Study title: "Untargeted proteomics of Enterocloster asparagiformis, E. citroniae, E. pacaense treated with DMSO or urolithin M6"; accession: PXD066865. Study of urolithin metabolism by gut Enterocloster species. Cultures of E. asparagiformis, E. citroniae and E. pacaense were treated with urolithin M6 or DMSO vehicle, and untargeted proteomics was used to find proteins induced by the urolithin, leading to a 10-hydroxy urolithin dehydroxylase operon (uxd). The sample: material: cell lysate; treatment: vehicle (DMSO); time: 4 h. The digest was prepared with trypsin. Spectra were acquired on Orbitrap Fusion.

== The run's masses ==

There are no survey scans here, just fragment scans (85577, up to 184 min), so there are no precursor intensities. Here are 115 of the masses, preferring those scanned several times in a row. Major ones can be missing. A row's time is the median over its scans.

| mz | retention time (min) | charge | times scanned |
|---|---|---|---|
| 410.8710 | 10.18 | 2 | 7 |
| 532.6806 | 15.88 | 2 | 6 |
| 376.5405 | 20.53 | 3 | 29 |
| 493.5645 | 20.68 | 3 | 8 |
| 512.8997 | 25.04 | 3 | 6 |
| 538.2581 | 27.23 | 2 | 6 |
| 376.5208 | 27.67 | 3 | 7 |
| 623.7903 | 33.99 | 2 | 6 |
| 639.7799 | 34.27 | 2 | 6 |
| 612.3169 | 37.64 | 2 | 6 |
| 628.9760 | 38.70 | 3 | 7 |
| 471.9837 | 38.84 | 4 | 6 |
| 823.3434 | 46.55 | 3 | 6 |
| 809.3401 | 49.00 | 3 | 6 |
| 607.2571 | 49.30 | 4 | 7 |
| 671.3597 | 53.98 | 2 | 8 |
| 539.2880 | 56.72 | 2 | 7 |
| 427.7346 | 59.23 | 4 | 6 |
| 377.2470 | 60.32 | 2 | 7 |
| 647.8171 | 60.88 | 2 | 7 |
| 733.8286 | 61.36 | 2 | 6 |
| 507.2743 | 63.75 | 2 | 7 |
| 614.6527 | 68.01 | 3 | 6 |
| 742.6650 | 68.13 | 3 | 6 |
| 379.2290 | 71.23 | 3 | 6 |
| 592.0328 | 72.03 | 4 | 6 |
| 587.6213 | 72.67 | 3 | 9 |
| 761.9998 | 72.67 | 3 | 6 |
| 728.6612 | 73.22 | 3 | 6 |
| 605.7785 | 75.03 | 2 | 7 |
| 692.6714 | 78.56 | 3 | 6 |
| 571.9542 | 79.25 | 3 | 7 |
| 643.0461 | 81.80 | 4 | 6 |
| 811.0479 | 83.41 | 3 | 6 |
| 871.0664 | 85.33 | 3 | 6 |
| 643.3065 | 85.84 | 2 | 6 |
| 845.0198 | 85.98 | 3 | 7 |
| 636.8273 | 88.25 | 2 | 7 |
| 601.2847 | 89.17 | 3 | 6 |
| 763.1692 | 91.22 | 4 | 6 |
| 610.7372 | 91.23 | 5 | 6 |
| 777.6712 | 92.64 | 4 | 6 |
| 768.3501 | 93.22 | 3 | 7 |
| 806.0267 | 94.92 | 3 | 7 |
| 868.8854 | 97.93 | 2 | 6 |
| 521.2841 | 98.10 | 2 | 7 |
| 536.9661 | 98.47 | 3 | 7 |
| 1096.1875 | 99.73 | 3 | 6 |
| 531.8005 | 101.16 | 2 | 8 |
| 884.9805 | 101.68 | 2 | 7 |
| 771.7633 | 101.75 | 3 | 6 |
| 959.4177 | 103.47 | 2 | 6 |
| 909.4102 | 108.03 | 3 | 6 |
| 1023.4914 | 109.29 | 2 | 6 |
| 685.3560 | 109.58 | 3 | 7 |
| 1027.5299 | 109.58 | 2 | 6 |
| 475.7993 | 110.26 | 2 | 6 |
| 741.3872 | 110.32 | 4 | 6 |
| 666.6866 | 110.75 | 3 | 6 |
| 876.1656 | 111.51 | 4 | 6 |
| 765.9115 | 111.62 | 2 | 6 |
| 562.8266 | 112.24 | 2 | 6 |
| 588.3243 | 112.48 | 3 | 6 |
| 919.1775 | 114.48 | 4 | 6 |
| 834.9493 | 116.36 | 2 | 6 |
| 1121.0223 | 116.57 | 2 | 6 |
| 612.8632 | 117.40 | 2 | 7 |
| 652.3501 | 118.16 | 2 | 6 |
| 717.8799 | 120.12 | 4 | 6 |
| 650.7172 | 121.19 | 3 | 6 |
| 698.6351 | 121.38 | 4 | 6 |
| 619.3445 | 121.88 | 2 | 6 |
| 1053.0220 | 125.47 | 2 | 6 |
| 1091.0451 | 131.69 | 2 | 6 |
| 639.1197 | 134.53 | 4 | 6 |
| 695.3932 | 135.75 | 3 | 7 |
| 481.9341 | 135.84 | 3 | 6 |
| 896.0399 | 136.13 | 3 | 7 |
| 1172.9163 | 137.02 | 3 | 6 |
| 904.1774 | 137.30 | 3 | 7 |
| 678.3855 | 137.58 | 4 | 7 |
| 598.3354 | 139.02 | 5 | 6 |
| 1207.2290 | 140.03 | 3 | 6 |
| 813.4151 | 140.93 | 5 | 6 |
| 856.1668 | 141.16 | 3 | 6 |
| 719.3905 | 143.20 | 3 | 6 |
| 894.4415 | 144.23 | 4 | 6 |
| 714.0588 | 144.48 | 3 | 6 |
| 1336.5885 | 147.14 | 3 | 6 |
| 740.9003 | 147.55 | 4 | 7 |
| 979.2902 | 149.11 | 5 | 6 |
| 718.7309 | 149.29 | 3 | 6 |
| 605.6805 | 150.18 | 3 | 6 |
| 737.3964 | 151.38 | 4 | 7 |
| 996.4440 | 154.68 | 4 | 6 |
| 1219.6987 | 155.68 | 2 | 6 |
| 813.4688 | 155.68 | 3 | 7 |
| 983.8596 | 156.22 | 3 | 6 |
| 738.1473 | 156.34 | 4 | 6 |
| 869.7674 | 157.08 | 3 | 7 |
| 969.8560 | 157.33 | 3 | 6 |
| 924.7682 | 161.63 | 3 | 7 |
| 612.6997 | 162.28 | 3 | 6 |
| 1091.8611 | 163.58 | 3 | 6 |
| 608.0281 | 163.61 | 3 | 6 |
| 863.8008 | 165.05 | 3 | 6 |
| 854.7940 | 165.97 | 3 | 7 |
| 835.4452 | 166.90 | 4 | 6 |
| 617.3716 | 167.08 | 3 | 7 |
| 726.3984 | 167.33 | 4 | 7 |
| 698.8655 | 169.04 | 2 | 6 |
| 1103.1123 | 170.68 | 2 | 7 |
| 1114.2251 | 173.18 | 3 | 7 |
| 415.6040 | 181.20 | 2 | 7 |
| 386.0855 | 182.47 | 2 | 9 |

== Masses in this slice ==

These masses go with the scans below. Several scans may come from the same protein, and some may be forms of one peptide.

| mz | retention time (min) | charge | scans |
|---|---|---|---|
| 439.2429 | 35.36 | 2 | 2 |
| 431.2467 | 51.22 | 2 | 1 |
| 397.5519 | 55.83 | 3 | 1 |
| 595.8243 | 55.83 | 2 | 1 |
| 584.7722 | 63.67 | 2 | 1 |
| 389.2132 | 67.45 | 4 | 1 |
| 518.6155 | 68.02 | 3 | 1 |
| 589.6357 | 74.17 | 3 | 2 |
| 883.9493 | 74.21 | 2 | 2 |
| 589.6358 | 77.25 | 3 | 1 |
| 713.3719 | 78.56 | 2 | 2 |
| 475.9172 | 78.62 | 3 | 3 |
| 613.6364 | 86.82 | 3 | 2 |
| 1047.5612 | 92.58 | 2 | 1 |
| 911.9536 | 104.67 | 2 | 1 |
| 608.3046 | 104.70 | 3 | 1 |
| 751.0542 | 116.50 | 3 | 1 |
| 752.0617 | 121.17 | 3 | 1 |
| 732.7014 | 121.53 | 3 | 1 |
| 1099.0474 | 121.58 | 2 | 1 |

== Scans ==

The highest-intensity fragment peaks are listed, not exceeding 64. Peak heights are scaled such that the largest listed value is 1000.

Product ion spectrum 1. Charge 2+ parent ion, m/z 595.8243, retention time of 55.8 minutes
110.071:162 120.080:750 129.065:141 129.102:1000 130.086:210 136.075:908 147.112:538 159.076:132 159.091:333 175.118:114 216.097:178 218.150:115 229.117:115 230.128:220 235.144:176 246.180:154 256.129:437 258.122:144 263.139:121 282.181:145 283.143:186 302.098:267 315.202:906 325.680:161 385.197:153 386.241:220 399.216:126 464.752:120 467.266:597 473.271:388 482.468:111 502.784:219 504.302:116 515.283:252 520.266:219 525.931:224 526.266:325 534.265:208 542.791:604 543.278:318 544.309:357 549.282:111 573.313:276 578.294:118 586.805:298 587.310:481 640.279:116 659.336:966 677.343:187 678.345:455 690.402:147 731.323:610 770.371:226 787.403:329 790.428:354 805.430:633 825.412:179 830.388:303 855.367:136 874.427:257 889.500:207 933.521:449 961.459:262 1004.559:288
Assignments: 147.11 = y1 +K, 246.18 = y2 +V, 690.40 = y6, 805.43 = y7 +D, 933.52 = y8 +K, 467.27 = y8²⁺, 1004.56 = y9 +A, 502.78 = y9²⁺, 258.12 = b2 +WA, 731.32 = b6, 129.10 = y1-H2O, 130.09 = y1-NH3, 230.13 = a2, 587.31 = prec-NH3²⁺, 159.09 = imm(W)
Best hit: WAKDETLTVK
P(correct): 99%
Competing matches: -
Source protein: a variant or close relative of Elongation factor Ts (tsf, A0A3E2VHR4, Enterocloster citroniae)
Further peaks fit a co-eluting peptide: GTKEVYFSSQDASAPAK (3+), giving 159.08 = b2, 218.15 = y2, 315.20 = y3, 386.24 = y4, 473.27 = y5, 515.28 = b5, 544.31 = y6, 659.34 = y7, 678.35 = b6, 825.41 = b7, 874.43 = y9, 961.46 = y10

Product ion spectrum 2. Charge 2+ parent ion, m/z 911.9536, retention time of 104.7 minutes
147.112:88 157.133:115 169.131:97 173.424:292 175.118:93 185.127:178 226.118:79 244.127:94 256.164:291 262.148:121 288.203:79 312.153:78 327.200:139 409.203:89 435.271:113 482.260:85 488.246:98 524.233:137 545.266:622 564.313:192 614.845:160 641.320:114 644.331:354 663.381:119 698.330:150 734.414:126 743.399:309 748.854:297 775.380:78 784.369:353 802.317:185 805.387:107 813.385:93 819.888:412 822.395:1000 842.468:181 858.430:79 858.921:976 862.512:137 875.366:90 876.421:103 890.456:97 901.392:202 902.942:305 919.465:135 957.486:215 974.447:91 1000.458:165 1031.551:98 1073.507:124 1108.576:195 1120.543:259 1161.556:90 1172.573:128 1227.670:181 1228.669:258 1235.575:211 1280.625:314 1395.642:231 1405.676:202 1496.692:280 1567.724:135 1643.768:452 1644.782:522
Assignments: 175.12 = y1 +R, 288.20 = y2 +L, 435.27 = y3 +F, 564.31 = y4 +E, 663.38 = y5 +V, 734.41 = y6 +A, 862.51 = y7 +K, 1108.58 = y9 +MD, 1280.63 = y11 +GD, 1395.64 = y12 +D, 698.33 = y12²⁺, 1496.69 = y13 +T, 748.85 = y13²⁺, 1567.72 = y14 +A, 784.37 = y14²⁺, 819.89 = y15²⁺ +A, 876.42 = y16²⁺ +L, 185.13 = b2 +AL, 256.16 = b3 +A, 327.20 = b4 +A, 157.13 = a2, 902.94 = prec-H2O²⁺, 226.12 = internal-AAT-H2O, 244.13 = internal-AAT
Best hit: ALAATDGDMDKAVEFLR
P(correct): 99%
Competing matches: -
Source protein: Elongation factor Ts (tsf, A0A3E2VHR4, Enterocloster citroniae)

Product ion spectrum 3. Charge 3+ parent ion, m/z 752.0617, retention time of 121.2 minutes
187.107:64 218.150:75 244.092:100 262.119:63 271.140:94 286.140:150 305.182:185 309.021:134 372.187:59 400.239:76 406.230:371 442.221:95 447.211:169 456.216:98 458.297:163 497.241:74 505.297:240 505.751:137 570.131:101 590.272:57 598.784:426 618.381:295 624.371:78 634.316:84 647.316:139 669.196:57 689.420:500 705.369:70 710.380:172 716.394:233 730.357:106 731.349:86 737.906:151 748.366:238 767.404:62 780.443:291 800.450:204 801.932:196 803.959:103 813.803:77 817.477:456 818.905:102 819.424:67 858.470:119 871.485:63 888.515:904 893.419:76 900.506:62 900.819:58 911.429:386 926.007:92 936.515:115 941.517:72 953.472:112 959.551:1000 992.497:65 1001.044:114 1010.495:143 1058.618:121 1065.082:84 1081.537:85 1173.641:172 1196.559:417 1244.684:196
Assignments: 218.15 = y2 +AK, 305.18 = y3 +S, 406.23 = y4 +T, 505.30 = y5 +V, 618.38 = y6 +L, 689.42 = y7 +A, 817.48 = y8 +Q, 888.52 = y9 +A, 959.55 = y10 +A, 1058.62 = y11 +V, 1173.64 = y12 +D, 1244.68 = y13 +A, 244.09 = b2 +NE, 372.19 = b3 +K, 647.32 = b5 +FQ, 748.37 = b6 +T, 911.43 = b7 +Y, 456.22 = b7²⁺, 1010.50 = b8 +V, 505.75 = b8²⁺, 1081.54 = b9 +A, 1196.56 = b10 +D, 598.78 = b10²⁺, 818.91 = b15²⁺, 800.45 = y8-NH3, 400.24 = y8-H2O²⁺, 871.49 = y9-NH3, 730.36 = b6-H2O, 893.42 = b7-H2O, 447.21 = b7-H2O²⁺, 497.24 = b8-NH3²⁺, 590.27 = b10-NH3²⁺, 271.14 = internal-AAQ, 286.14 = internal-VAD
Best hit: NEKFQTYVADVAAQALVTSAK
P(correct): 99%
Competing matches: -
Source protein: a variant or close relative of Elongation factor Ts (tsf, A0A3E2VHR4, Enterocloster citroniae)

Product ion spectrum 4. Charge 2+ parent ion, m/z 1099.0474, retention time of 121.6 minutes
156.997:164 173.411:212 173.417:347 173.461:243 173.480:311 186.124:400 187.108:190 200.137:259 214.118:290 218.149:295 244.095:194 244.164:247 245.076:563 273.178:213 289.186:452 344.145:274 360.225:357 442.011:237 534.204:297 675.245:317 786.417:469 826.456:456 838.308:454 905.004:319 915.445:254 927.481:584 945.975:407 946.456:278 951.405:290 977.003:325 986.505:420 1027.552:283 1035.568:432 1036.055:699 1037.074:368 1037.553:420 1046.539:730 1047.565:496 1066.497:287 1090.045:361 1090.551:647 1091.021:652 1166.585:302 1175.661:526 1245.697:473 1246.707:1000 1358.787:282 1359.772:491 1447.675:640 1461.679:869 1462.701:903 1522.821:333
Assignments: 218.15 = y2 +AK, 289.19 = y3 +A, 360.23 = y4 +A, 1245.70 = y12, 1358.79 = y13 +I, 245.08 = b2 +DE, 344.15 = b3 +V, 675.25 = b6 +SDE, 838.31 = b7 +Y, 200.14 = y2-H2O, 1246.71 = y12 iso1
Best hit: DEVSDEYIAKETEILTAAAK selected as M+1
P(correct): 90%
Competing matches: -
Source protein: a variant or close relative of Elongation factor Ts (tsf, A0A3E2VHR4, Enterocloster citroniae)

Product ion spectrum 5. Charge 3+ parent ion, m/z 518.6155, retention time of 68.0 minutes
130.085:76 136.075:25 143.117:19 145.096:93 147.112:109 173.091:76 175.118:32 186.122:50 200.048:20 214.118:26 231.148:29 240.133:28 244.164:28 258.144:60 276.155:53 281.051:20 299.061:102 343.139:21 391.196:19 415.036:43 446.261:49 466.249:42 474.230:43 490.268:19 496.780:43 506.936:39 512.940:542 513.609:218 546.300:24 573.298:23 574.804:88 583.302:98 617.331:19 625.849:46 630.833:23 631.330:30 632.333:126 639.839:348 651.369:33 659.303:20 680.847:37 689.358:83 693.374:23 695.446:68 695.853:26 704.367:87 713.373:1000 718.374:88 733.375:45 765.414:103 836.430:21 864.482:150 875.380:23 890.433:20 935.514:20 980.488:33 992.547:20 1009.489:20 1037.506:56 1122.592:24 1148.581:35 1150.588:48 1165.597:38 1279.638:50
Assignments: 147.11 = y1 +K, 276.16 = y2 +E, 446.26 = y4 +GL, 632.33 = y6 +GE, 733.38 = y7 +T, 1009.49 = y9 +FE, 713.37 = y12²⁺ +FIR, 490.27 = b8²⁺, 1165.60 = b10 +EG, 583.30 = b10²⁺, 639.84 = b11²⁺ +L, 704.37 = b12²⁺ +E, 130.09 = y1-NH3, 258.14 = y2-H2O, 186.12 = b3-H2O²⁺, 1148.58 = b10-NH3, 630.83 = b11-H2O²⁺, 631.33 = b11-NH3²⁺, 695.85 = b12-NH3²⁺, 512.94 = prec-NH3³⁺, 546.30 = internal-IRFE
Best hit: KFIRFETGEGLEK
P(correct): 99%
Competing matches: -
Source protein: a variant or close relative of Elongation factor Ts (tsf, A0A3E2VHR4, Enterocloster citroniae)

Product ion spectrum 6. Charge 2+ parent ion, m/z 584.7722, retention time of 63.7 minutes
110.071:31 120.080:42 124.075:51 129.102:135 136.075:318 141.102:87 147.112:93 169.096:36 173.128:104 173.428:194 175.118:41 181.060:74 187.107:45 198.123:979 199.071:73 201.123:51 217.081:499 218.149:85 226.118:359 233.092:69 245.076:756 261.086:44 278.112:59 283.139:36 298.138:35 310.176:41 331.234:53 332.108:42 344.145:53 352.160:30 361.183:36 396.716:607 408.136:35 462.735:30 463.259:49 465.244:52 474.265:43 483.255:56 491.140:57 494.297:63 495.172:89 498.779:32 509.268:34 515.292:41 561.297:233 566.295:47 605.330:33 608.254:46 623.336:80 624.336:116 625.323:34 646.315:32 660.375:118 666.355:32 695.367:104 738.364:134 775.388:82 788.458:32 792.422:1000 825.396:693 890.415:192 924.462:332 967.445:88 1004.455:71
Assignments: 147.11 = y1 +K, 218.15 = y2 +A, 331.23 = y3 +I, 494.30 = y4 +Y, 623.34 = y5 +E, 738.36 = y6 +D, 825.40 = y7 +S, 924.46 = y8 +V, 462.74 = y8²⁺, 245.08 = b2 +DE, 344.15 = b3 +V, 129.10 = y1-H2O, 201.12 = y2-NH3, 605.33 = y5-H2O, 217.08 = a2, 332.11 = internal-SDE, 408.14 = internal-DEY, 495.17 = internal-SDEY, 136.08 = imm(Y)
Best hit: DEVSDEYIAK
P(correct): 99%
Competing matches: -
Source protein: a variant or close relative of Elongation factor Ts (tsf, A0A3E2VHR4, Enterocloster citroniae)

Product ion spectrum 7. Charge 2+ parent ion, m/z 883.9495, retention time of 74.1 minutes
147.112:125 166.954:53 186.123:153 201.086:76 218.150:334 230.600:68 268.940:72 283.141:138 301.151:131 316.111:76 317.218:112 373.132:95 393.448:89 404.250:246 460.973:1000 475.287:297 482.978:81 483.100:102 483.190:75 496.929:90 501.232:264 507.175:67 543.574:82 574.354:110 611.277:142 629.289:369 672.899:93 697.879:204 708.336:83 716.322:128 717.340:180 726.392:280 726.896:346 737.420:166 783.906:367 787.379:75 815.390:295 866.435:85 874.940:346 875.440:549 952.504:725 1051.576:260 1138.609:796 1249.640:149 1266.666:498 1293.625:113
Assignments: 147.11 = y1 +K, 218.15 = y2 +A, 317.22 = y3 +V, 404.25 = y4 +S, 475.29 = y5 +A, 574.35 = y6 +V, 737.42 = y7 +Y, 952.50 = y9 +SQ, 1051.58 = y10 +V, 1138.61 = y11 +S, 1266.67 = y12 +Q, 697.88 = y13²⁺ +K, 726.39 = y14²⁺ +G, 783.91 = y15²⁺ +D, 201.09 = b2 +AE, 316.11 = b3 +D, 373.13 = b4 +G, 501.23 = b5 +K, 629.29 = b6 +Q, 716.32 = b7 +S, 815.39 = b8 +V, 1249.64 = y12-NH3, 611.28 = b6-H2O, 717.34 = b14-NH3²⁺, 874.94 = prec-H2O²⁺, 875.44 = prec-NH3²⁺, 186.12 = internal-GK, 301.15 = internal-DGK, 726.90 = y14²⁺ iso1
Best hit: AEDGKQSVSQYVASVAK
P(correct): 99%
Competing matches: -
Source protein: a variant or close relative of Elongation factor Ts (tsf, A0A3E2VHR4, Enterocloster citroniae)

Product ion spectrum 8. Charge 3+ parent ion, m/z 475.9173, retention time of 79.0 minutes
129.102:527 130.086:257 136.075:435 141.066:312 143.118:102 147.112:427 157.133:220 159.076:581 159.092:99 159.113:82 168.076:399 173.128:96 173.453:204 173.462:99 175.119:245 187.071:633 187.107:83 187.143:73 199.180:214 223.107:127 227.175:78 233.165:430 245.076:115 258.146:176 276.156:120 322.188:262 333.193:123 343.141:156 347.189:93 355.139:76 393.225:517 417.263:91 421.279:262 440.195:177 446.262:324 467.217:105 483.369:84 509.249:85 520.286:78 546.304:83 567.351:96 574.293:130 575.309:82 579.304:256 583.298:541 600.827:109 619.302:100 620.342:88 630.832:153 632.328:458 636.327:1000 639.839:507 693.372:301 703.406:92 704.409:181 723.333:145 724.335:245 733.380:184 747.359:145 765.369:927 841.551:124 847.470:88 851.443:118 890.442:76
Relative to scan 5, the neutral mass is about 128.09 Da lighter. Recurring here: scan 5's y1, y2, y4, y6 and y7.
Assignments: 147.11 = y1 +K, 276.16 = y2 +E, 446.26 = y4 +GL, 575.31 = y5 +E, 632.33 = y6 +G, 733.38 = y7 +T, 583.30 = y10²⁺ +RFE, 639.84 = y11²⁺ +I, 417.26 = b3 +FIR, 693.37 = b5 +FE, 347.19 = b5²⁺, 851.44 = b7 +TG, 129.10 = y1-H2O, 130.09 = y1-NH3, 258.15 = y2-H2O, 574.29 = y10-H2O²⁺, 630.83 = y11-H2O²⁺, 233.17 = a2, 546.30 = internal-IRFE
Best hit: FIRFETGEGLEK
P(correct): 99%
Competing matches: -
Source protein: a variant or close relative of Elongation factor Ts (tsf, A0A3E2VHR4, Enterocloster citroniae)

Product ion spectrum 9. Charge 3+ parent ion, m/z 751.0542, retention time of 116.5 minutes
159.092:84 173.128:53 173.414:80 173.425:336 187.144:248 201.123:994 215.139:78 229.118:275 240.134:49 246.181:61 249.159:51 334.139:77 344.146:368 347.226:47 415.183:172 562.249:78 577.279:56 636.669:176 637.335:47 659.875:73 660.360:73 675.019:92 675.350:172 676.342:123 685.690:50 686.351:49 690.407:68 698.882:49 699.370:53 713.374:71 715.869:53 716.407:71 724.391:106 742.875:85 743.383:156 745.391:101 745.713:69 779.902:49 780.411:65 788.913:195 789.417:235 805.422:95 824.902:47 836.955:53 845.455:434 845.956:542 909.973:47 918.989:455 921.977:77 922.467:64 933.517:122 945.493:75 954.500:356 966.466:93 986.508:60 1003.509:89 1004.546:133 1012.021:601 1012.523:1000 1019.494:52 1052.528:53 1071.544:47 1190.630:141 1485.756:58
Relative to scan 1, this peptide measures about 1060.51 Da heavier. Recurring here: scan 1's y2, y6, y7, y8 and y9.
Assignments: 246.18 = y2 +VK, 347.23 = y3 +T, 690.41 = y6 +ETL, 805.42 = y7 +D, 933.52 = y8 +K, 1004.55 = y9 +A, 1190.63 = y10 +W, 659.88 = y11²⁺ +K, 724.39 = y12²⁺ +E, 788.91 = y13²⁺ +E, 845.46 = y14²⁺ +L, 918.99 = y15²⁺ +F, 954.50 = y16²⁺ +A, 1012.02 = y17²⁺ +D, 675.02 = y17³⁺, 229.12 = b2 +DL, 344.15 = b3 +D, 415.18 = b4 +A, 562.25 = b5 +F, 715.87 = y12-NH3²⁺, 779.90 = y13-H2O²⁺, 780.41 = y13-NH3²⁺, 836.96 = y14-NH3²⁺, 909.97 = y15-H2O²⁺, 945.49 = y16-H2O²⁺, 201.12 = a2, 745.39 = prec-NH3³⁺, 187.14 = internal-TL-CO, 215.14 = internal-TL, 334.14 = internal-DAF, 159.09 = imm(W), 675.35 = y17³⁺ iso1, 789.42 = y13²⁺ iso1, 845.96 = y14²⁺ iso1, 1012.52 = y17²⁺ iso1
Best hit: DLDAFLEEKWAKDETLTVK
P(correct): 99%
Competing matches: -
Source protein: a variant or close relative of Elongation factor Ts (tsf, A0A3E2VHR4, Enterocloster citroniae)

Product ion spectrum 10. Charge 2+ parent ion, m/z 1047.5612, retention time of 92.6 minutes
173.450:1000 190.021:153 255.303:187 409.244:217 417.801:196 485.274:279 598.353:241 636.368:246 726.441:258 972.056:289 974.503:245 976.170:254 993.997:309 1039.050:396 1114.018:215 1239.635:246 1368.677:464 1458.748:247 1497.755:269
Assignments: 409.24 = y3 +YVK, 636.37 = y5 +QV, 1239.64 = y10, 1368.68 = y11 +E, 485.27 = b4, 598.35 = b5 +L, 726.44 = b6 +K, 1458.75 = b12, 974.50 = b16²⁺, 1039.05 = prec-NH3²⁺
Best hit: INKELKETC[+58.0055]LLDQVYVK
P(correct): 90%
Competing matches: -
Source protein: a variant or close relative of Elongation factor Ts (tsf, A0A3E2VHR4, Enterocloster citroniae)

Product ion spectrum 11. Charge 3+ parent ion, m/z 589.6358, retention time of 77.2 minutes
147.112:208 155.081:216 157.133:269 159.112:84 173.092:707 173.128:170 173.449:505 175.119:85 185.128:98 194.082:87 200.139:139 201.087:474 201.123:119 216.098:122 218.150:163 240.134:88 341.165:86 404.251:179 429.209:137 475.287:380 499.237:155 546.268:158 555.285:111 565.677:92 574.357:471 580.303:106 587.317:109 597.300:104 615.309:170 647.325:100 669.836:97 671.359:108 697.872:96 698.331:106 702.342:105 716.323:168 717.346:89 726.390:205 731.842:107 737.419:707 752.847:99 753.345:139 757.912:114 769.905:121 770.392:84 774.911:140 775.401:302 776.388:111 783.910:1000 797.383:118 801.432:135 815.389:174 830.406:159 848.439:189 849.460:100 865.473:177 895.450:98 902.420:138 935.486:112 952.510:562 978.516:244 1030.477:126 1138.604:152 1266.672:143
The same neutral mass as scan 7, in a different charge state, but 3 min later. Recurring here: that scan's y5, y6, y7, y9, y11, y12, y14²⁺ and y15²⁺.
Assignments: 147.11 = y1 +K, 218.15 = y2 +A, 159.11 = y3²⁺ +V, 404.25 = y4 +S, 475.29 = y5 +A, 574.36 = y6 +V, 737.42 = y7 +Y, 865.47 = y8 +Q, 952.51 = y9 +S, 1138.60 = y11 +SV, 1266.67 = y12 +Q, 726.39 = y14²⁺ +GK, 783.91 = y15²⁺ +D, 848.44 = y16²⁺ +E, 201.09 = b2 +AE, 716.32 = b7, 815.39 = b8 +V, 902.42 = b9 +S, 1030.48 = b10 +Q, 200.14 = y2-H2O, 201.12 = y2-NH3, 935.49 = y9-NH3, 774.91 = y15-H2O²⁺, 775.40 = y15-NH3²⁺, 797.38 = b8-H2O, 173.09 = a2, 216.10 = internal-QS, 429.21 = internal-DGKQ
Best hit: AEDGKQSVSQYVASVAK
P(correct): 99%
Competing matches: -
Source protein: a variant or close relative of Elongation factor Ts (tsf, A0A3E2VHR4, Enterocloster citroniae)

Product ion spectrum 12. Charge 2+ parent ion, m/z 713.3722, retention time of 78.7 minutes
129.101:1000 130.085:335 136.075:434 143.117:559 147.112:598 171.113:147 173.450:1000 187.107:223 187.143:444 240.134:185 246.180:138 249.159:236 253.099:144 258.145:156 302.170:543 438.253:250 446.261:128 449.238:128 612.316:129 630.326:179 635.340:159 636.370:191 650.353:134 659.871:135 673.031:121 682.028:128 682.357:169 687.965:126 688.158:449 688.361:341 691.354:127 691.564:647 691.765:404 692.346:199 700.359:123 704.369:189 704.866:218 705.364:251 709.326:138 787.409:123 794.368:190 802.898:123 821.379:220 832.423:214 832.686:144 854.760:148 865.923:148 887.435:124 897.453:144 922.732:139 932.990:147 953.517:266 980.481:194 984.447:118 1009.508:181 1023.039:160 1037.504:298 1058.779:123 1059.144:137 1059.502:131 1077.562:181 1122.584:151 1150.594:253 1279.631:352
Relative to scan 5, the neutral mass is about 128.09 Da lighter. Shared peaks include that scan's y1 and y4. Moved by the same mass: that scan's b10 to 1037.50 (b9 here).
Assignments: 147.11 = y1 +K, 446.26 = y4 +GLE, 980.48 = b8, 1037.50 = b9 +G, 1150.59 = b10 +L, 1279.63 = b11 +E, 129.10 = y1-H2O, 130.09 = y1-NH3, 258.15 = y2-H2O, 1009.51 = a9, 704.37 = prec-H2O²⁺, 704.87 = prec-NH3²⁺, 705.36 = prec-NH3²⁺ iso1
Best hit: FIRFETGEGLEK
P(correct): 90%
Competing matches: -
Source protein: a variant or close relative of Elongation factor Ts (tsf, A0A3E2VHR4, Enterocloster citroniae)

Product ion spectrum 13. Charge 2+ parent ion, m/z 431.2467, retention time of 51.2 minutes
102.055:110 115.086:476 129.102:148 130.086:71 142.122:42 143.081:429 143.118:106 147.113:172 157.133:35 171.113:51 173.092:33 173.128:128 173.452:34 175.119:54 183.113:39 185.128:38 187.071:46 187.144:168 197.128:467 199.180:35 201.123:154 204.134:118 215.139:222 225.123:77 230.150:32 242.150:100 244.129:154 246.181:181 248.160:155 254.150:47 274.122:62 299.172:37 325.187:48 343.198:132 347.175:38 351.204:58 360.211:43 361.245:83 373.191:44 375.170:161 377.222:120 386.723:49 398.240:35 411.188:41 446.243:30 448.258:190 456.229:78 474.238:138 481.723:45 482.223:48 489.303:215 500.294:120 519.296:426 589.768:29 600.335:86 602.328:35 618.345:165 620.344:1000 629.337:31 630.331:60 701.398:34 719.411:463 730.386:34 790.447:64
Assignments: 147.11 = y1 +K, 246.18 = y2 +V, 377.22 = y3 +M, 448.26 = y4 +A, 519.30 = y5 +A, 620.34 = y6 +T, 719.41 = y7 +V, 360.21 = y7²⁺, 790.45 = y8 +A, 143.08 = b2 +AA, 242.15 = b3 +V, 343.20 = b4 +T, 129.10 = y1-H2O, 130.09 = y1-NH3, 602.33 = y6-H2O, 701.40 = y7-H2O, 351.20 = y7-H2O²⁺, 386.72 = y8-H2O²⁺, 325.19 = b4-H2O, 115.09 = a2, 143.12 = internal-AV-CO, 171.11 = internal-AV, 173.09 = internal-TA, 173.13 = internal-VT-CO, 183.11 = internal-VT-H2O, 201.12 = internal-VT, 244.13 = internal-TAA, 274.12 = internal-AAM, 373.19 = internal-AAMV, 375.17 = internal-TAAM
Best hit: AAVTAAMVK
P(correct): 99%
Competing matches: -
Source protein: Elongation factor Ts (tsf, A0A3E2VHR4, Enterocloster citroniae)

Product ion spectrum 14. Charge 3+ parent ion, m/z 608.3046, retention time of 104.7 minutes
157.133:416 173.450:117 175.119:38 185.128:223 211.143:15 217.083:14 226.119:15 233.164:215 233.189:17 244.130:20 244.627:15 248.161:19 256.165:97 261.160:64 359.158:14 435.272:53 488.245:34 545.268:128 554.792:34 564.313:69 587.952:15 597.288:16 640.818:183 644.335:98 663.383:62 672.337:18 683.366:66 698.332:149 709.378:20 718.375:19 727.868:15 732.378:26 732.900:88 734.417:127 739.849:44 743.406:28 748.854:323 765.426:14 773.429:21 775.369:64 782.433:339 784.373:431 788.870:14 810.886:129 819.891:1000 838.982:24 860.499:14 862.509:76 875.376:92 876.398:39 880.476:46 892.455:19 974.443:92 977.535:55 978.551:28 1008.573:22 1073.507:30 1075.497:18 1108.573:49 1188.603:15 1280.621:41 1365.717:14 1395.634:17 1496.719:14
The same neutral mass as scan 2, at another charge and at about the same time. Recurring here: scan 2's y7, y9, y11, y12²⁺, y13, y13²⁺, y14²⁺ and y15²⁺.
Assignments: 175.12 = y1 +R, 435.27 = y3 +FL, 564.31 = y4 +E, 663.38 = y5 +V, 734.42 = y6 +A, 862.51 = y7 +K, 977.54 = y8 +D, 1108.57 = y9 +M, 554.79 = y9²⁺, 1280.62 = y11 +GD, 640.82 = y11²⁺, 698.33 = y12²⁺ +D, 1496.72 = y13 +T, 748.85 = y13²⁺, 784.37 = y14²⁺ +A, 819.89 = y15²⁺ +A, 185.13 = b2 +AL, 256.17 = b3 +A, 739.85 = y13-H2O²⁺, 775.37 = y14-H2O²⁺, 810.89 = y15-H2O²⁺, 157.13 = a2, 217.08 = internal-TD, 233.16 = internal-FL-CO, 244.13 = internal-DK, 261.16 = internal-FL, 359.16 = internal-AATD
Best hit: ALAATDGDMDKAVEFLR
P(correct): 99%
Competing matches: -
Source protein: Elongation factor Ts (tsf, A0A3E2VHR4, Enterocloster citroniae)

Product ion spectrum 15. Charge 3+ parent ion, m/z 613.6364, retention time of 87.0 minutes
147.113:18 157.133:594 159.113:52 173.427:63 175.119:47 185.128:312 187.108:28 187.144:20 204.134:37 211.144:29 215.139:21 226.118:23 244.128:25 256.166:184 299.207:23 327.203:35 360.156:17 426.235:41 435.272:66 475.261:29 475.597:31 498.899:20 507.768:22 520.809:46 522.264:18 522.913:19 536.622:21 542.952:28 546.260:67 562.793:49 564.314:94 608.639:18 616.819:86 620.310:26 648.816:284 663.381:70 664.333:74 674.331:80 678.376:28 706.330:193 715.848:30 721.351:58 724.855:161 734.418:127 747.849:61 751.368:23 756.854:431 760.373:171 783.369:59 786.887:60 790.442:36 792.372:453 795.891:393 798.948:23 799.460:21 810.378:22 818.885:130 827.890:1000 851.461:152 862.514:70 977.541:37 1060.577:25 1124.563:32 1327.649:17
Compared with scan 2, this peptide measures about 15.99 Da heavier. The peaks in common include scan 2's b3, b4, y1, y3, y4, y5, y6 and y7. Shifted by that mass, divided by the ion's charge: that scan's y12²⁺ to 706.33, y13²⁺ to 756.85, y14²⁺ to 792.37, y15²⁺ to 827.89.
Assignments: 175.12 = y1 +R, 435.27 = y3 +FL, 564.31 = y4 +E, 663.38 = y5 +V, 734.42 = y6 +A, 862.51 = y7 +K, 977.54 = y8 +D, 562.79 = y9²⁺ +M(ox), 620.31 = y10²⁺ +D, 648.82 = y11²⁺ +G, 706.33 = y12²⁺ +D, 756.85 = y13²⁺ +T, 792.37 = y14²⁺ +A, 827.89 = y15²⁺ +A, 185.13 = b2 +AL, 256.17 = b3 +A, 327.20 = b4 +A, 1060.58 = y9-CH4SO, 616.82 = y11-CH4SO²⁺, 674.33 = y12-CH4SO²⁺, 724.86 = y13-CH4SO²⁺, 747.85 = y13-H2O²⁺, 760.37 = y14-CH4SO²⁺, 783.37 = y14-H2O²⁺, 795.89 = y15-CH4SO²⁺, 818.89 = y15-H2O²⁺, 157.13 = a2, 299.21 = a4, 244.13 = internal-DK
Best hit: ALAATDGDM(ox)DKAVEFLR
P(correct): 99%
Competing matches: -
Source protein: Elongation factor Ts (tsf, A0A3E2VHR4, Enterocloster citroniae)

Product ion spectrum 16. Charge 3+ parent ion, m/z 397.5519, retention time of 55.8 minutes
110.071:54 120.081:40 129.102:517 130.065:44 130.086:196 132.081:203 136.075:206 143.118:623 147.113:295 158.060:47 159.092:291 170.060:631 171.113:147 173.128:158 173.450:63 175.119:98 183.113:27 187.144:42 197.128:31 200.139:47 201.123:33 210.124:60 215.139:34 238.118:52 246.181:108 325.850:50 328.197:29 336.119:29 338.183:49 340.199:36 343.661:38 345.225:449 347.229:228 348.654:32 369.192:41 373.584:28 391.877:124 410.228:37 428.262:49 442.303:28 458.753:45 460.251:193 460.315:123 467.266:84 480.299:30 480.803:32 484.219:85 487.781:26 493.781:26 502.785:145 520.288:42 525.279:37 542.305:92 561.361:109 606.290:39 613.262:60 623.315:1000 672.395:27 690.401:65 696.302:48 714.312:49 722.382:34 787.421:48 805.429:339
Same neutral mass as scan 1, in a different charge state and at about the same time. Shared peaks include scan 1's y1, y2, y6, y7, y8²⁺ and y9²⁺.
Assignments: 147.11 = y1 +K, 246.18 = y2 +V, 347.23 = y3 +T, 460.32 = y4 +L, 561.36 = y5 +T, 690.40 = y6 +E, 805.43 = y7 +D, 467.27 = y8²⁺ +K, 502.79 = y9²⁺ +A, 129.10 = y1-H2O, 130.09 = y1-NH3, 442.30 = y4-H2O, 672.40 = y6-H2O, 787.42 = y7-H2O, 458.75 = y8-NH3²⁺, 493.78 = y9-H2O²⁺, 369.19 = b3-NH3, 484.22 = b4-NH3, 613.26 = b5-NH3, 714.31 = b6-NH3, 391.88 = prec-NH3³⁺, 159.09 = imm(W)
Best hit: WAKDETLTVK
P(correct): 99%
Competing matches: -
Source protein: a variant or close relative of Elongation factor Ts (tsf, A0A3E2VHR4, Enterocloster citroniae)

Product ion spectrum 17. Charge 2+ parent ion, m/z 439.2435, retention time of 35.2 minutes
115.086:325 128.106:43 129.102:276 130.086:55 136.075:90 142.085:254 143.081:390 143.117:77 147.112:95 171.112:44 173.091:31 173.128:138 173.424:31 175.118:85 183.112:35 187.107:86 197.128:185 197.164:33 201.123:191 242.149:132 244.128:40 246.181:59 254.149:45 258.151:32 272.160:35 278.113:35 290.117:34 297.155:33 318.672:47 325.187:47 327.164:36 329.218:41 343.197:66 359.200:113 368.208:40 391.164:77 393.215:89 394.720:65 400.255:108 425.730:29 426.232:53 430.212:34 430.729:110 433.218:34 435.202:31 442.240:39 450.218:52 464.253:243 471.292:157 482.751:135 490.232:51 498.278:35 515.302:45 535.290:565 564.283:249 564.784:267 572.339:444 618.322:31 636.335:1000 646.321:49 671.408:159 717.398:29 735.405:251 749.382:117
Relative to scan 13, this peptide measures about 15.99 Da heavier. Recurring here: that scan's b2, b3, b4, y1 and y2. Moved by the same mass: scan 13's y3 to 393.22, y4 to 464.25, y5 to 535.29, y6 to 636.34, y7 to 735.41.
Assignments: 147.11 = y1 +K, 246.18 = y2 +V, 393.22 = y3 +M(ox), 464.25 = y4 +A, 535.29 = y5 +A, 636.34 = y6 +T, 318.67 = y6²⁺, 735.41 = y7 +V, 368.21 = y7²⁺, 143.08 = b2 +AA, 242.15 = b3 +V, 343.20 = b4 +T, 129.10 = y1-H2O, 130.09 = y1-NH3, 329.22 = y3-CH4SO, 400.26 = y4-CH4SO, 471.29 = y5-CH4SO, 572.34 = y6-CH4SO, 618.32 = y6-H2O, 671.41 = y7-CH4SO, 717.40 = y7-H2O, 359.20 = y7-H2O²⁺, 394.72 = y8-H2O²⁺, 325.19 = b4-H2O, 115.09 = a2, 430.73 = prec-NH3²⁺, 143.12 = internal-AV-CO, 171.11 = internal-AV, 173.09 = internal-TA, 173.13 = internal-VT-CO, 183.11 = internal-VT-H2O, 201.12 = internal-VT, 244.13 = internal-TAA, 254.15 = internal-AVT-H2O, 272.16 = internal-AVT, 290.12 = internal-AAM(ox), 391.16 = internal-TAAM(ox)
Best hit: AAVTAAM(ox)VK
P(correct): 99%
Competing matches: -
Source protein: Elongation factor Ts (tsf, A0A3E2VHR4, Enterocloster citroniae)

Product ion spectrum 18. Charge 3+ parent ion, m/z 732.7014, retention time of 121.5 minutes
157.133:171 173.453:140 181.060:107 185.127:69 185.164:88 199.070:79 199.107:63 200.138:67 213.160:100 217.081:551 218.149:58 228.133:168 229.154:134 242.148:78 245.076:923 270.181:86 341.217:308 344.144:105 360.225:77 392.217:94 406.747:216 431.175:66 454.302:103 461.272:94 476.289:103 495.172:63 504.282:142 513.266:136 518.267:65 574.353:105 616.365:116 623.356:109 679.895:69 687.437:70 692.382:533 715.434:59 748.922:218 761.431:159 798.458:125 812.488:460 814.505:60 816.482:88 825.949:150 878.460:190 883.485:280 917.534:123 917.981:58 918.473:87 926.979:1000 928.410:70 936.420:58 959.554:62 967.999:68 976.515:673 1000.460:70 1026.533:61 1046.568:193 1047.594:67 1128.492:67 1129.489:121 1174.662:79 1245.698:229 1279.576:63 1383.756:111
Compared with scan 6, the neutral mass is about 1027.55 Da heavier. Recurring here: that scan's b2, b3 and y2. Shifted by that mass, divided by the ion's charge: scan 6's y1 to 1174.66 (y11 here), y8²⁺ to 976.52 (y18²⁺ here).
Assignments: 218.15 = y2 +AK, 360.23 = y4 +AA, 461.27 = y5 +T, 574.35 = y6 +L, 687.44 = y7 +I, 816.48 = y8 +E, 917.53 = y9 +T, 1046.57 = y10 +E, 1174.66 = y11 +K, 1245.70 = y12 +A, 623.36 = y12²⁺, 679.90 = y13²⁺ +I, 761.43 = y14²⁺ +Y, 825.95 = y15²⁺ +E, 926.98 = y17²⁺ +SD, 976.52 = y18²⁺ +V, 245.08 = b2 +DE, 344.14 = b3 +V, 431.18 = b4 +S, 1279.58 = b11, 200.14 = y2-H2O, 917.98 = y17-H2O²⁺, 918.47 = y17-NH3²⁺, 968.00 = y18-NH3²⁺, 217.08 = a2, 157.13 = internal-IA-CO, 185.13 = internal-IA, 476.29 = internal-YIAK, 495.17 = internal-SDEY
Best hit: DEVSDEYIAKETEILTAAAK
P(correct): 99%
Competing matches: -
Source protein: a variant or close relative of Elongation factor Ts (tsf, A0A3E2VHR4, Enterocloster citroniae)

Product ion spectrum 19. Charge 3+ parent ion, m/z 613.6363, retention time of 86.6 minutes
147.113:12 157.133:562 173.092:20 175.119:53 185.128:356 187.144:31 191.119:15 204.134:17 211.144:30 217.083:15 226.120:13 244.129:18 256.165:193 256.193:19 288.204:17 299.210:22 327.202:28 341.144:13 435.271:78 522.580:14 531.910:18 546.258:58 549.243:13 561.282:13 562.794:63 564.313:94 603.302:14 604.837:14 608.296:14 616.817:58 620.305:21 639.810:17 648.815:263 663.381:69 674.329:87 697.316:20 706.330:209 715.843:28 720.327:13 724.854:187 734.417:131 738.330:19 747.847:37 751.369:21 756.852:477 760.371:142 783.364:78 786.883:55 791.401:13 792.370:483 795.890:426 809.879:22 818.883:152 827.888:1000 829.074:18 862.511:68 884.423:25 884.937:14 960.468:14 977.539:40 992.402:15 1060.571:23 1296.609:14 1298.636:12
Same precursor as scan 15 and at about the same time. Shared peaks include scan 15's y8, y9²⁺, y10²⁺, y11²⁺, y12²⁺, y13²⁺, y14²⁺ and y15²⁺.
Assignments: 175.12 = y1 +R, 288.20 = y2 +L, 435.27 = y3 +F, 564.31 = y4 +E, 663.38 = y5 +V, 734.42 = y6 +A, 862.51 = y7 +K, 977.54 = y8 +D, 562.79 = y9²⁺ +M(ox), 620.31 = y10²⁺ +D, 648.82 = y11²⁺ +G, 706.33 = y12²⁺ +D, 756.85 = y13²⁺ +T, 792.37 = y14²⁺ +A, 827.89 = y15²⁺ +A, 884.42 = y16²⁺ +L, 185.13 = b2 +AL, 256.17 = b3 +A, 327.20 = b4 +A, 1060.57 = y9-CH4SO, 616.82 = y11-CH4SO²⁺, 639.81 = y11-H2O²⁺, 674.33 = y12-CH4SO²⁺, 724.85 = y13-CH4SO²⁺, 747.85 = y13-H2O²⁺, 760.37 = y14-CH4SO²⁺, 783.36 = y14-H2O²⁺, 795.89 = y15-CH4SO²⁺, 818.88 = y15-H2O²⁺, 697.32 = b8-H2O, 157.13 = a2, 299.21 = a4, 173.09 = internal-AT, 217.08 = internal-TD, 244.13 = internal-DK
Best hit: ALAATDGDM(ox)DKAVEFLR
P(correct): 99%
Competing matches: -
Source protein: Elongation factor Ts (tsf, A0A3E2VHR4, Enterocloster citroniae)

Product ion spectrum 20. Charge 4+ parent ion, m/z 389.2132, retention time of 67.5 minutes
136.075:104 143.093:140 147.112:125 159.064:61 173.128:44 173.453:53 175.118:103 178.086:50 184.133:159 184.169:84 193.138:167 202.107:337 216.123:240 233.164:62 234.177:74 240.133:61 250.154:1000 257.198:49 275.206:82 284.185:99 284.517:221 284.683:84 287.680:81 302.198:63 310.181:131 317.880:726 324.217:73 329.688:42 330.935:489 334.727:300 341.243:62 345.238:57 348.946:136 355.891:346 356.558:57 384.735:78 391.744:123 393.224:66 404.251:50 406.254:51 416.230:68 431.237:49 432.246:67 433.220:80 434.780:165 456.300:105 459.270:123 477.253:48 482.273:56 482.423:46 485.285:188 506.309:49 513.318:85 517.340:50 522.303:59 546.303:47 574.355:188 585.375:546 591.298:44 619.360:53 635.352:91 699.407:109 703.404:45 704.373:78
Relative to scan 8, the neutral mass is about 128.09 Da heavier. Recurring here: scan 8's y1. Moved by the same mass: that scan's y2 to 404.25 (y3 here), y4 to 574.36 (y5 here), y5 to 703.40 (y6 here).
Assignments: 147.11 = y1 +K, 275.21 = y2 +K, 404.25 = y3 +E, 517.34 = y4 +L, 574.36 = y5 +G, 287.68 = y5²⁺, 703.40 = y6 +E, 431.24 = y8²⁺ +TG, 704.37 = b12²⁺, 257.20 = y2-H2O, 233.16 = a2
Best hit: FIRFETGEGLEKK
P(correct): 90%
Competing matches: -
Source protein: a variant or close relative of Elongation factor Ts (tsf, A0A3E2VHR4, Enterocloster citroniae)

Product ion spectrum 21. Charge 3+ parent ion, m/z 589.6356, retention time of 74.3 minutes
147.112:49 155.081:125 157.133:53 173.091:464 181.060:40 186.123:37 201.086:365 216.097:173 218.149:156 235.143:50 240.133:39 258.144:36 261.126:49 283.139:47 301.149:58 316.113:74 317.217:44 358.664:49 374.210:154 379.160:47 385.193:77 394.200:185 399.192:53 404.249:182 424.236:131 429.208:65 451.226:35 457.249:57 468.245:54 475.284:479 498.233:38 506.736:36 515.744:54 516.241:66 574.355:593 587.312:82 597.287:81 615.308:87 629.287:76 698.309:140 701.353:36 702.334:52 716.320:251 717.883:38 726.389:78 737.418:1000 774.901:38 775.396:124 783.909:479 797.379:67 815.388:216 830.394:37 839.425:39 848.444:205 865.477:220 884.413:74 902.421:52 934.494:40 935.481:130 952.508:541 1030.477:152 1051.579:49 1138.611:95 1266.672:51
The same neutral mass as scan 7, at another charge and at about the same time. Shared peaks include that scan's y6, y7, y9, y10, y11, y12, y14²⁺ and y15²⁺.
Assignments: 147.11 = y1 +K, 218.15 = y2 +A, 317.22 = y3 +V, 404.25 = y4 +S, 475.28 = y5 +A, 574.36 = y6 +V, 737.42 = y7 +Y, 865.48 = y8 +Q, 952.51 = y9 +S, 1051.58 = y10 +V, 1138.61 = y11 +S, 1266.67 = y12 +Q, 726.39 = y14²⁺ +GK, 783.91 = y15²⁺ +D, 201.09 = b2 +AE, 316.11 = b3 +D, 629.29 = b6 +GKQ, 716.32 = b7 +S, 358.66 = b7²⁺, 815.39 = b8 +V, 902.42 = b9 +S, 1030.48 = b10 +Q, 515.74 = b10²⁺, 424.24 = y8-H2O²⁺, 934.49 = y9-H2O, 935.48 = y9-NH3, 468.25 = y9-NH3²⁺, 717.88 = y14-NH3²⁺, 774.90 = y15-H2O²⁺, 775.40 = y15-NH3²⁺, 839.43 = y16-H2O²⁺, 698.31 = b7-H2O, 797.38 = b8-H2O, 399.19 = b8-H2O²⁺, 884.41 = b9-H2O, 506.74 = b10-H2O²⁺, 173.09 = a2, 186.12 = internal-GK, 216.10 = internal-QS, 240.13 = internal-VAS-H2O, 258.14 = internal-VAS, 301.15 = internal-DGK, 379.16 = internal-SQY, 429.21 = internal-DGKQ, 516.24 = b10²⁺ iso1
Best hit: AEDGKQSVSQYVASVAK
P(correct): 99%
Competing matches: -
Source protein: a variant or close relative of Elongation factor Ts (tsf, A0A3E2VHR4, Enterocloster citroniae)

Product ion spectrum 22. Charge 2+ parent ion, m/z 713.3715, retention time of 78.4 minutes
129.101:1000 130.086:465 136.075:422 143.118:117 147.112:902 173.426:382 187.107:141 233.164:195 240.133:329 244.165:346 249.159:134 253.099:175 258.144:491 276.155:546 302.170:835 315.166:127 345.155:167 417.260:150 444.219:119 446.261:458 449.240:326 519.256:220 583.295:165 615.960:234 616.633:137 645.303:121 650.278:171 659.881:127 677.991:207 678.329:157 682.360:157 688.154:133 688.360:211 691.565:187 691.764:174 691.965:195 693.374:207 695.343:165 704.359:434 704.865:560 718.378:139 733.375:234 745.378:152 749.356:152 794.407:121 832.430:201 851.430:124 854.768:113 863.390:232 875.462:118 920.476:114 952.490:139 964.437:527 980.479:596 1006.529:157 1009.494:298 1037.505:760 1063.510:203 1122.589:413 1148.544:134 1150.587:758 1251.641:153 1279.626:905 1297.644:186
Same precursor as scan 12 and at about the same time. The peaks in common include scan 12's b8, b9, b10, b11, y1 and y4.
Assignments: 147.11 = y1 +K, 276.16 = y2 +E, 446.26 = y4 +GL, 733.38 = y7 +TGE, 1009.49 = y9 +FE, 583.30 = y10²⁺ +R, 417.26 = b3 +FIR, 693.37 = b5 +FE, 794.41 = b6 +T, 851.43 = b7 +G, 980.48 = b8 +E, 1037.51 = b9 +G, 519.26 = b9²⁺, 1150.59 = b10 +L, 1279.63 = b11 +E, 129.10 = y1-H2O, 130.09 = y1-NH3, 258.14 = y2-H2O, 1148.54 = y10-NH3, 233.16 = a2, 952.49 = a8, 1122.59 = a10, 1251.64 = a11, 704.36 = prec-H2O²⁺, 704.87 = prec-NH3²⁺
Best hit: FIRFETGEGLEK
P(correct): 99%
Competing matches: -
Source protein: a variant or close relative of Elongation factor Ts (tsf, A0A3E2VHR4, Enterocloster citroniae)

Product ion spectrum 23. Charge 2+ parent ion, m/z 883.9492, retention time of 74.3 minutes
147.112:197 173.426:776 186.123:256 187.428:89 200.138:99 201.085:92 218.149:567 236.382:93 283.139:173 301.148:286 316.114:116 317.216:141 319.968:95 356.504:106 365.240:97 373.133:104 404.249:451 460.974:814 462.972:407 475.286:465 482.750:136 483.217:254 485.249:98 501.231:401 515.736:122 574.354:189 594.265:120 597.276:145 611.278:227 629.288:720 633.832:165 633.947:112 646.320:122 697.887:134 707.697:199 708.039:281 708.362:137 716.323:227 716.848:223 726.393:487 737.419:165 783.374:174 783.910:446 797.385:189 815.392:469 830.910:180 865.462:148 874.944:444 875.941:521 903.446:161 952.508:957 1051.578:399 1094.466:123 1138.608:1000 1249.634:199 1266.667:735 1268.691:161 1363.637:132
Same precursor as scan 7 and at about the same time. Shared peaks include that scan's y7, y9, y10, y11, y12, y13²⁺, y14²⁺ and y15²⁺.
Assignments: 147.11 = y1 +K, 218.15 = y2 +A, 317.22 = y3 +V, 404.25 = y4 +S, 475.29 = y5 +A, 574.35 = y6 +V, 737.42 = y7 +Y, 865.46 = y8 +Q, 952.51 = y9 +S, 1051.58 = y10 +V, 1138.61 = y11 +S, 1266.67 = y12 +Q, 633.83 = y12²⁺, 697.89 = y13²⁺ +K, 726.39 = y14²⁺ +G, 783.91 = y15²⁺ +D, 201.09 = b2 +AE, 316.11 = b3 +D, 373.13 = b4 +G, 501.23 = b5 +K, 629.29 = b6 +Q, 716.32 = b7 +S, 815.39 = b8 +V, 515.74 = b10²⁺ +SQ, 597.28 = b11²⁺ +Y, 1363.64 = b13 +VA, 200.14 = y2-H2O, 1249.63 = y12-NH3, 483.22 = b5-H2O, 611.28 = b6-H2O, 797.39 = b8-H2O, 716.85 = b14-H2O²⁺, 874.94 = prec-H2O²⁺, 186.12 = internal-GK, 301.15 = internal-DGK
Best hit: AEDGKQSVSQYVASVAK
P(correct): 99%
Competing matches: -
Source protein: a variant or close relative of Elongation factor Ts (tsf, A0A3E2VHR4, Enterocloster citroniae)

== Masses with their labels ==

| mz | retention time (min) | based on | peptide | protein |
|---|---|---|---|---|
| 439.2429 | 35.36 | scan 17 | AAVTAAM(ox)VK | tsf |
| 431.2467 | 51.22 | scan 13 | AAVTAAMVK | tsf |
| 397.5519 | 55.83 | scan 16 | WAKDETLTVK | a variant or close relative of tsf |
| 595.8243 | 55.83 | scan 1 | WAKDETLTVK | a variant or close relative of tsf |
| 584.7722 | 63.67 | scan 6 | DEVSDEYIAK | a variant or close relative of tsf |
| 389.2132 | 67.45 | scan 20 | FIRFETGEGLEKK | a variant or close relative of tsf |
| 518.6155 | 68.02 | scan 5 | KFIRFETGEGLEK | a variant or close relative of tsf |
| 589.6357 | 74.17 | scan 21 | AEDGKQSVSQYVASVAK | a variant or close relative of tsf |
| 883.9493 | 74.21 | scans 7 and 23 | AEDGKQSVSQYVASVAK | a variant or close relative of tsf |
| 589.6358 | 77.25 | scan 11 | AEDGKQSVSQYVASVAK | a variant or close relative of tsf |
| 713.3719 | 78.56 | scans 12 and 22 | FIRFETGEGLEK | a variant or close relative of tsf |
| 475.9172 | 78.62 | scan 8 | FIRFETGEGLEK | a variant or close relative of tsf |
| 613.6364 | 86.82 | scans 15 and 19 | ALAATDGDM(ox)DKAVEFLR | tsf |
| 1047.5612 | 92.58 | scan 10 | INKELKETC[+58.0055]LLDQVYVK | a variant or close relative of tsf |
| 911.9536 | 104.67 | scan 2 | ALAATDGDMDKAVEFLR | tsf |
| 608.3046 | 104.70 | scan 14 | ALAATDGDMDKAVEFLR | tsf |
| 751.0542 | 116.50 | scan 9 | DLDAFLEEKWAKDETLTVK | a variant or close relative of tsf |
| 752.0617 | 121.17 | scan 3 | NEKFQTYVADVAAQALVTSAK | a variant or close relative of tsf |
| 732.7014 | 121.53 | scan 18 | DEVSDEYIAKETEILTAAAK | a variant or close relative of tsf |
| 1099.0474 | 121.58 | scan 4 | DEVSDEYIAKETEILTAAAK selected as M+1 | a variant or close relative of tsf |

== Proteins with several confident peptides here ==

- Scans 1, 2, 3, 4, 5, 6, 7, 8, 9, 10, 11, 12, 13, 14, 15, 16, 17, 18, 19, 20, 21, 22 and 23: 12 peptides of Elongation factor Ts (tsf, A0A3E2VHR4, Enterocloster citroniae) or of its close relatives.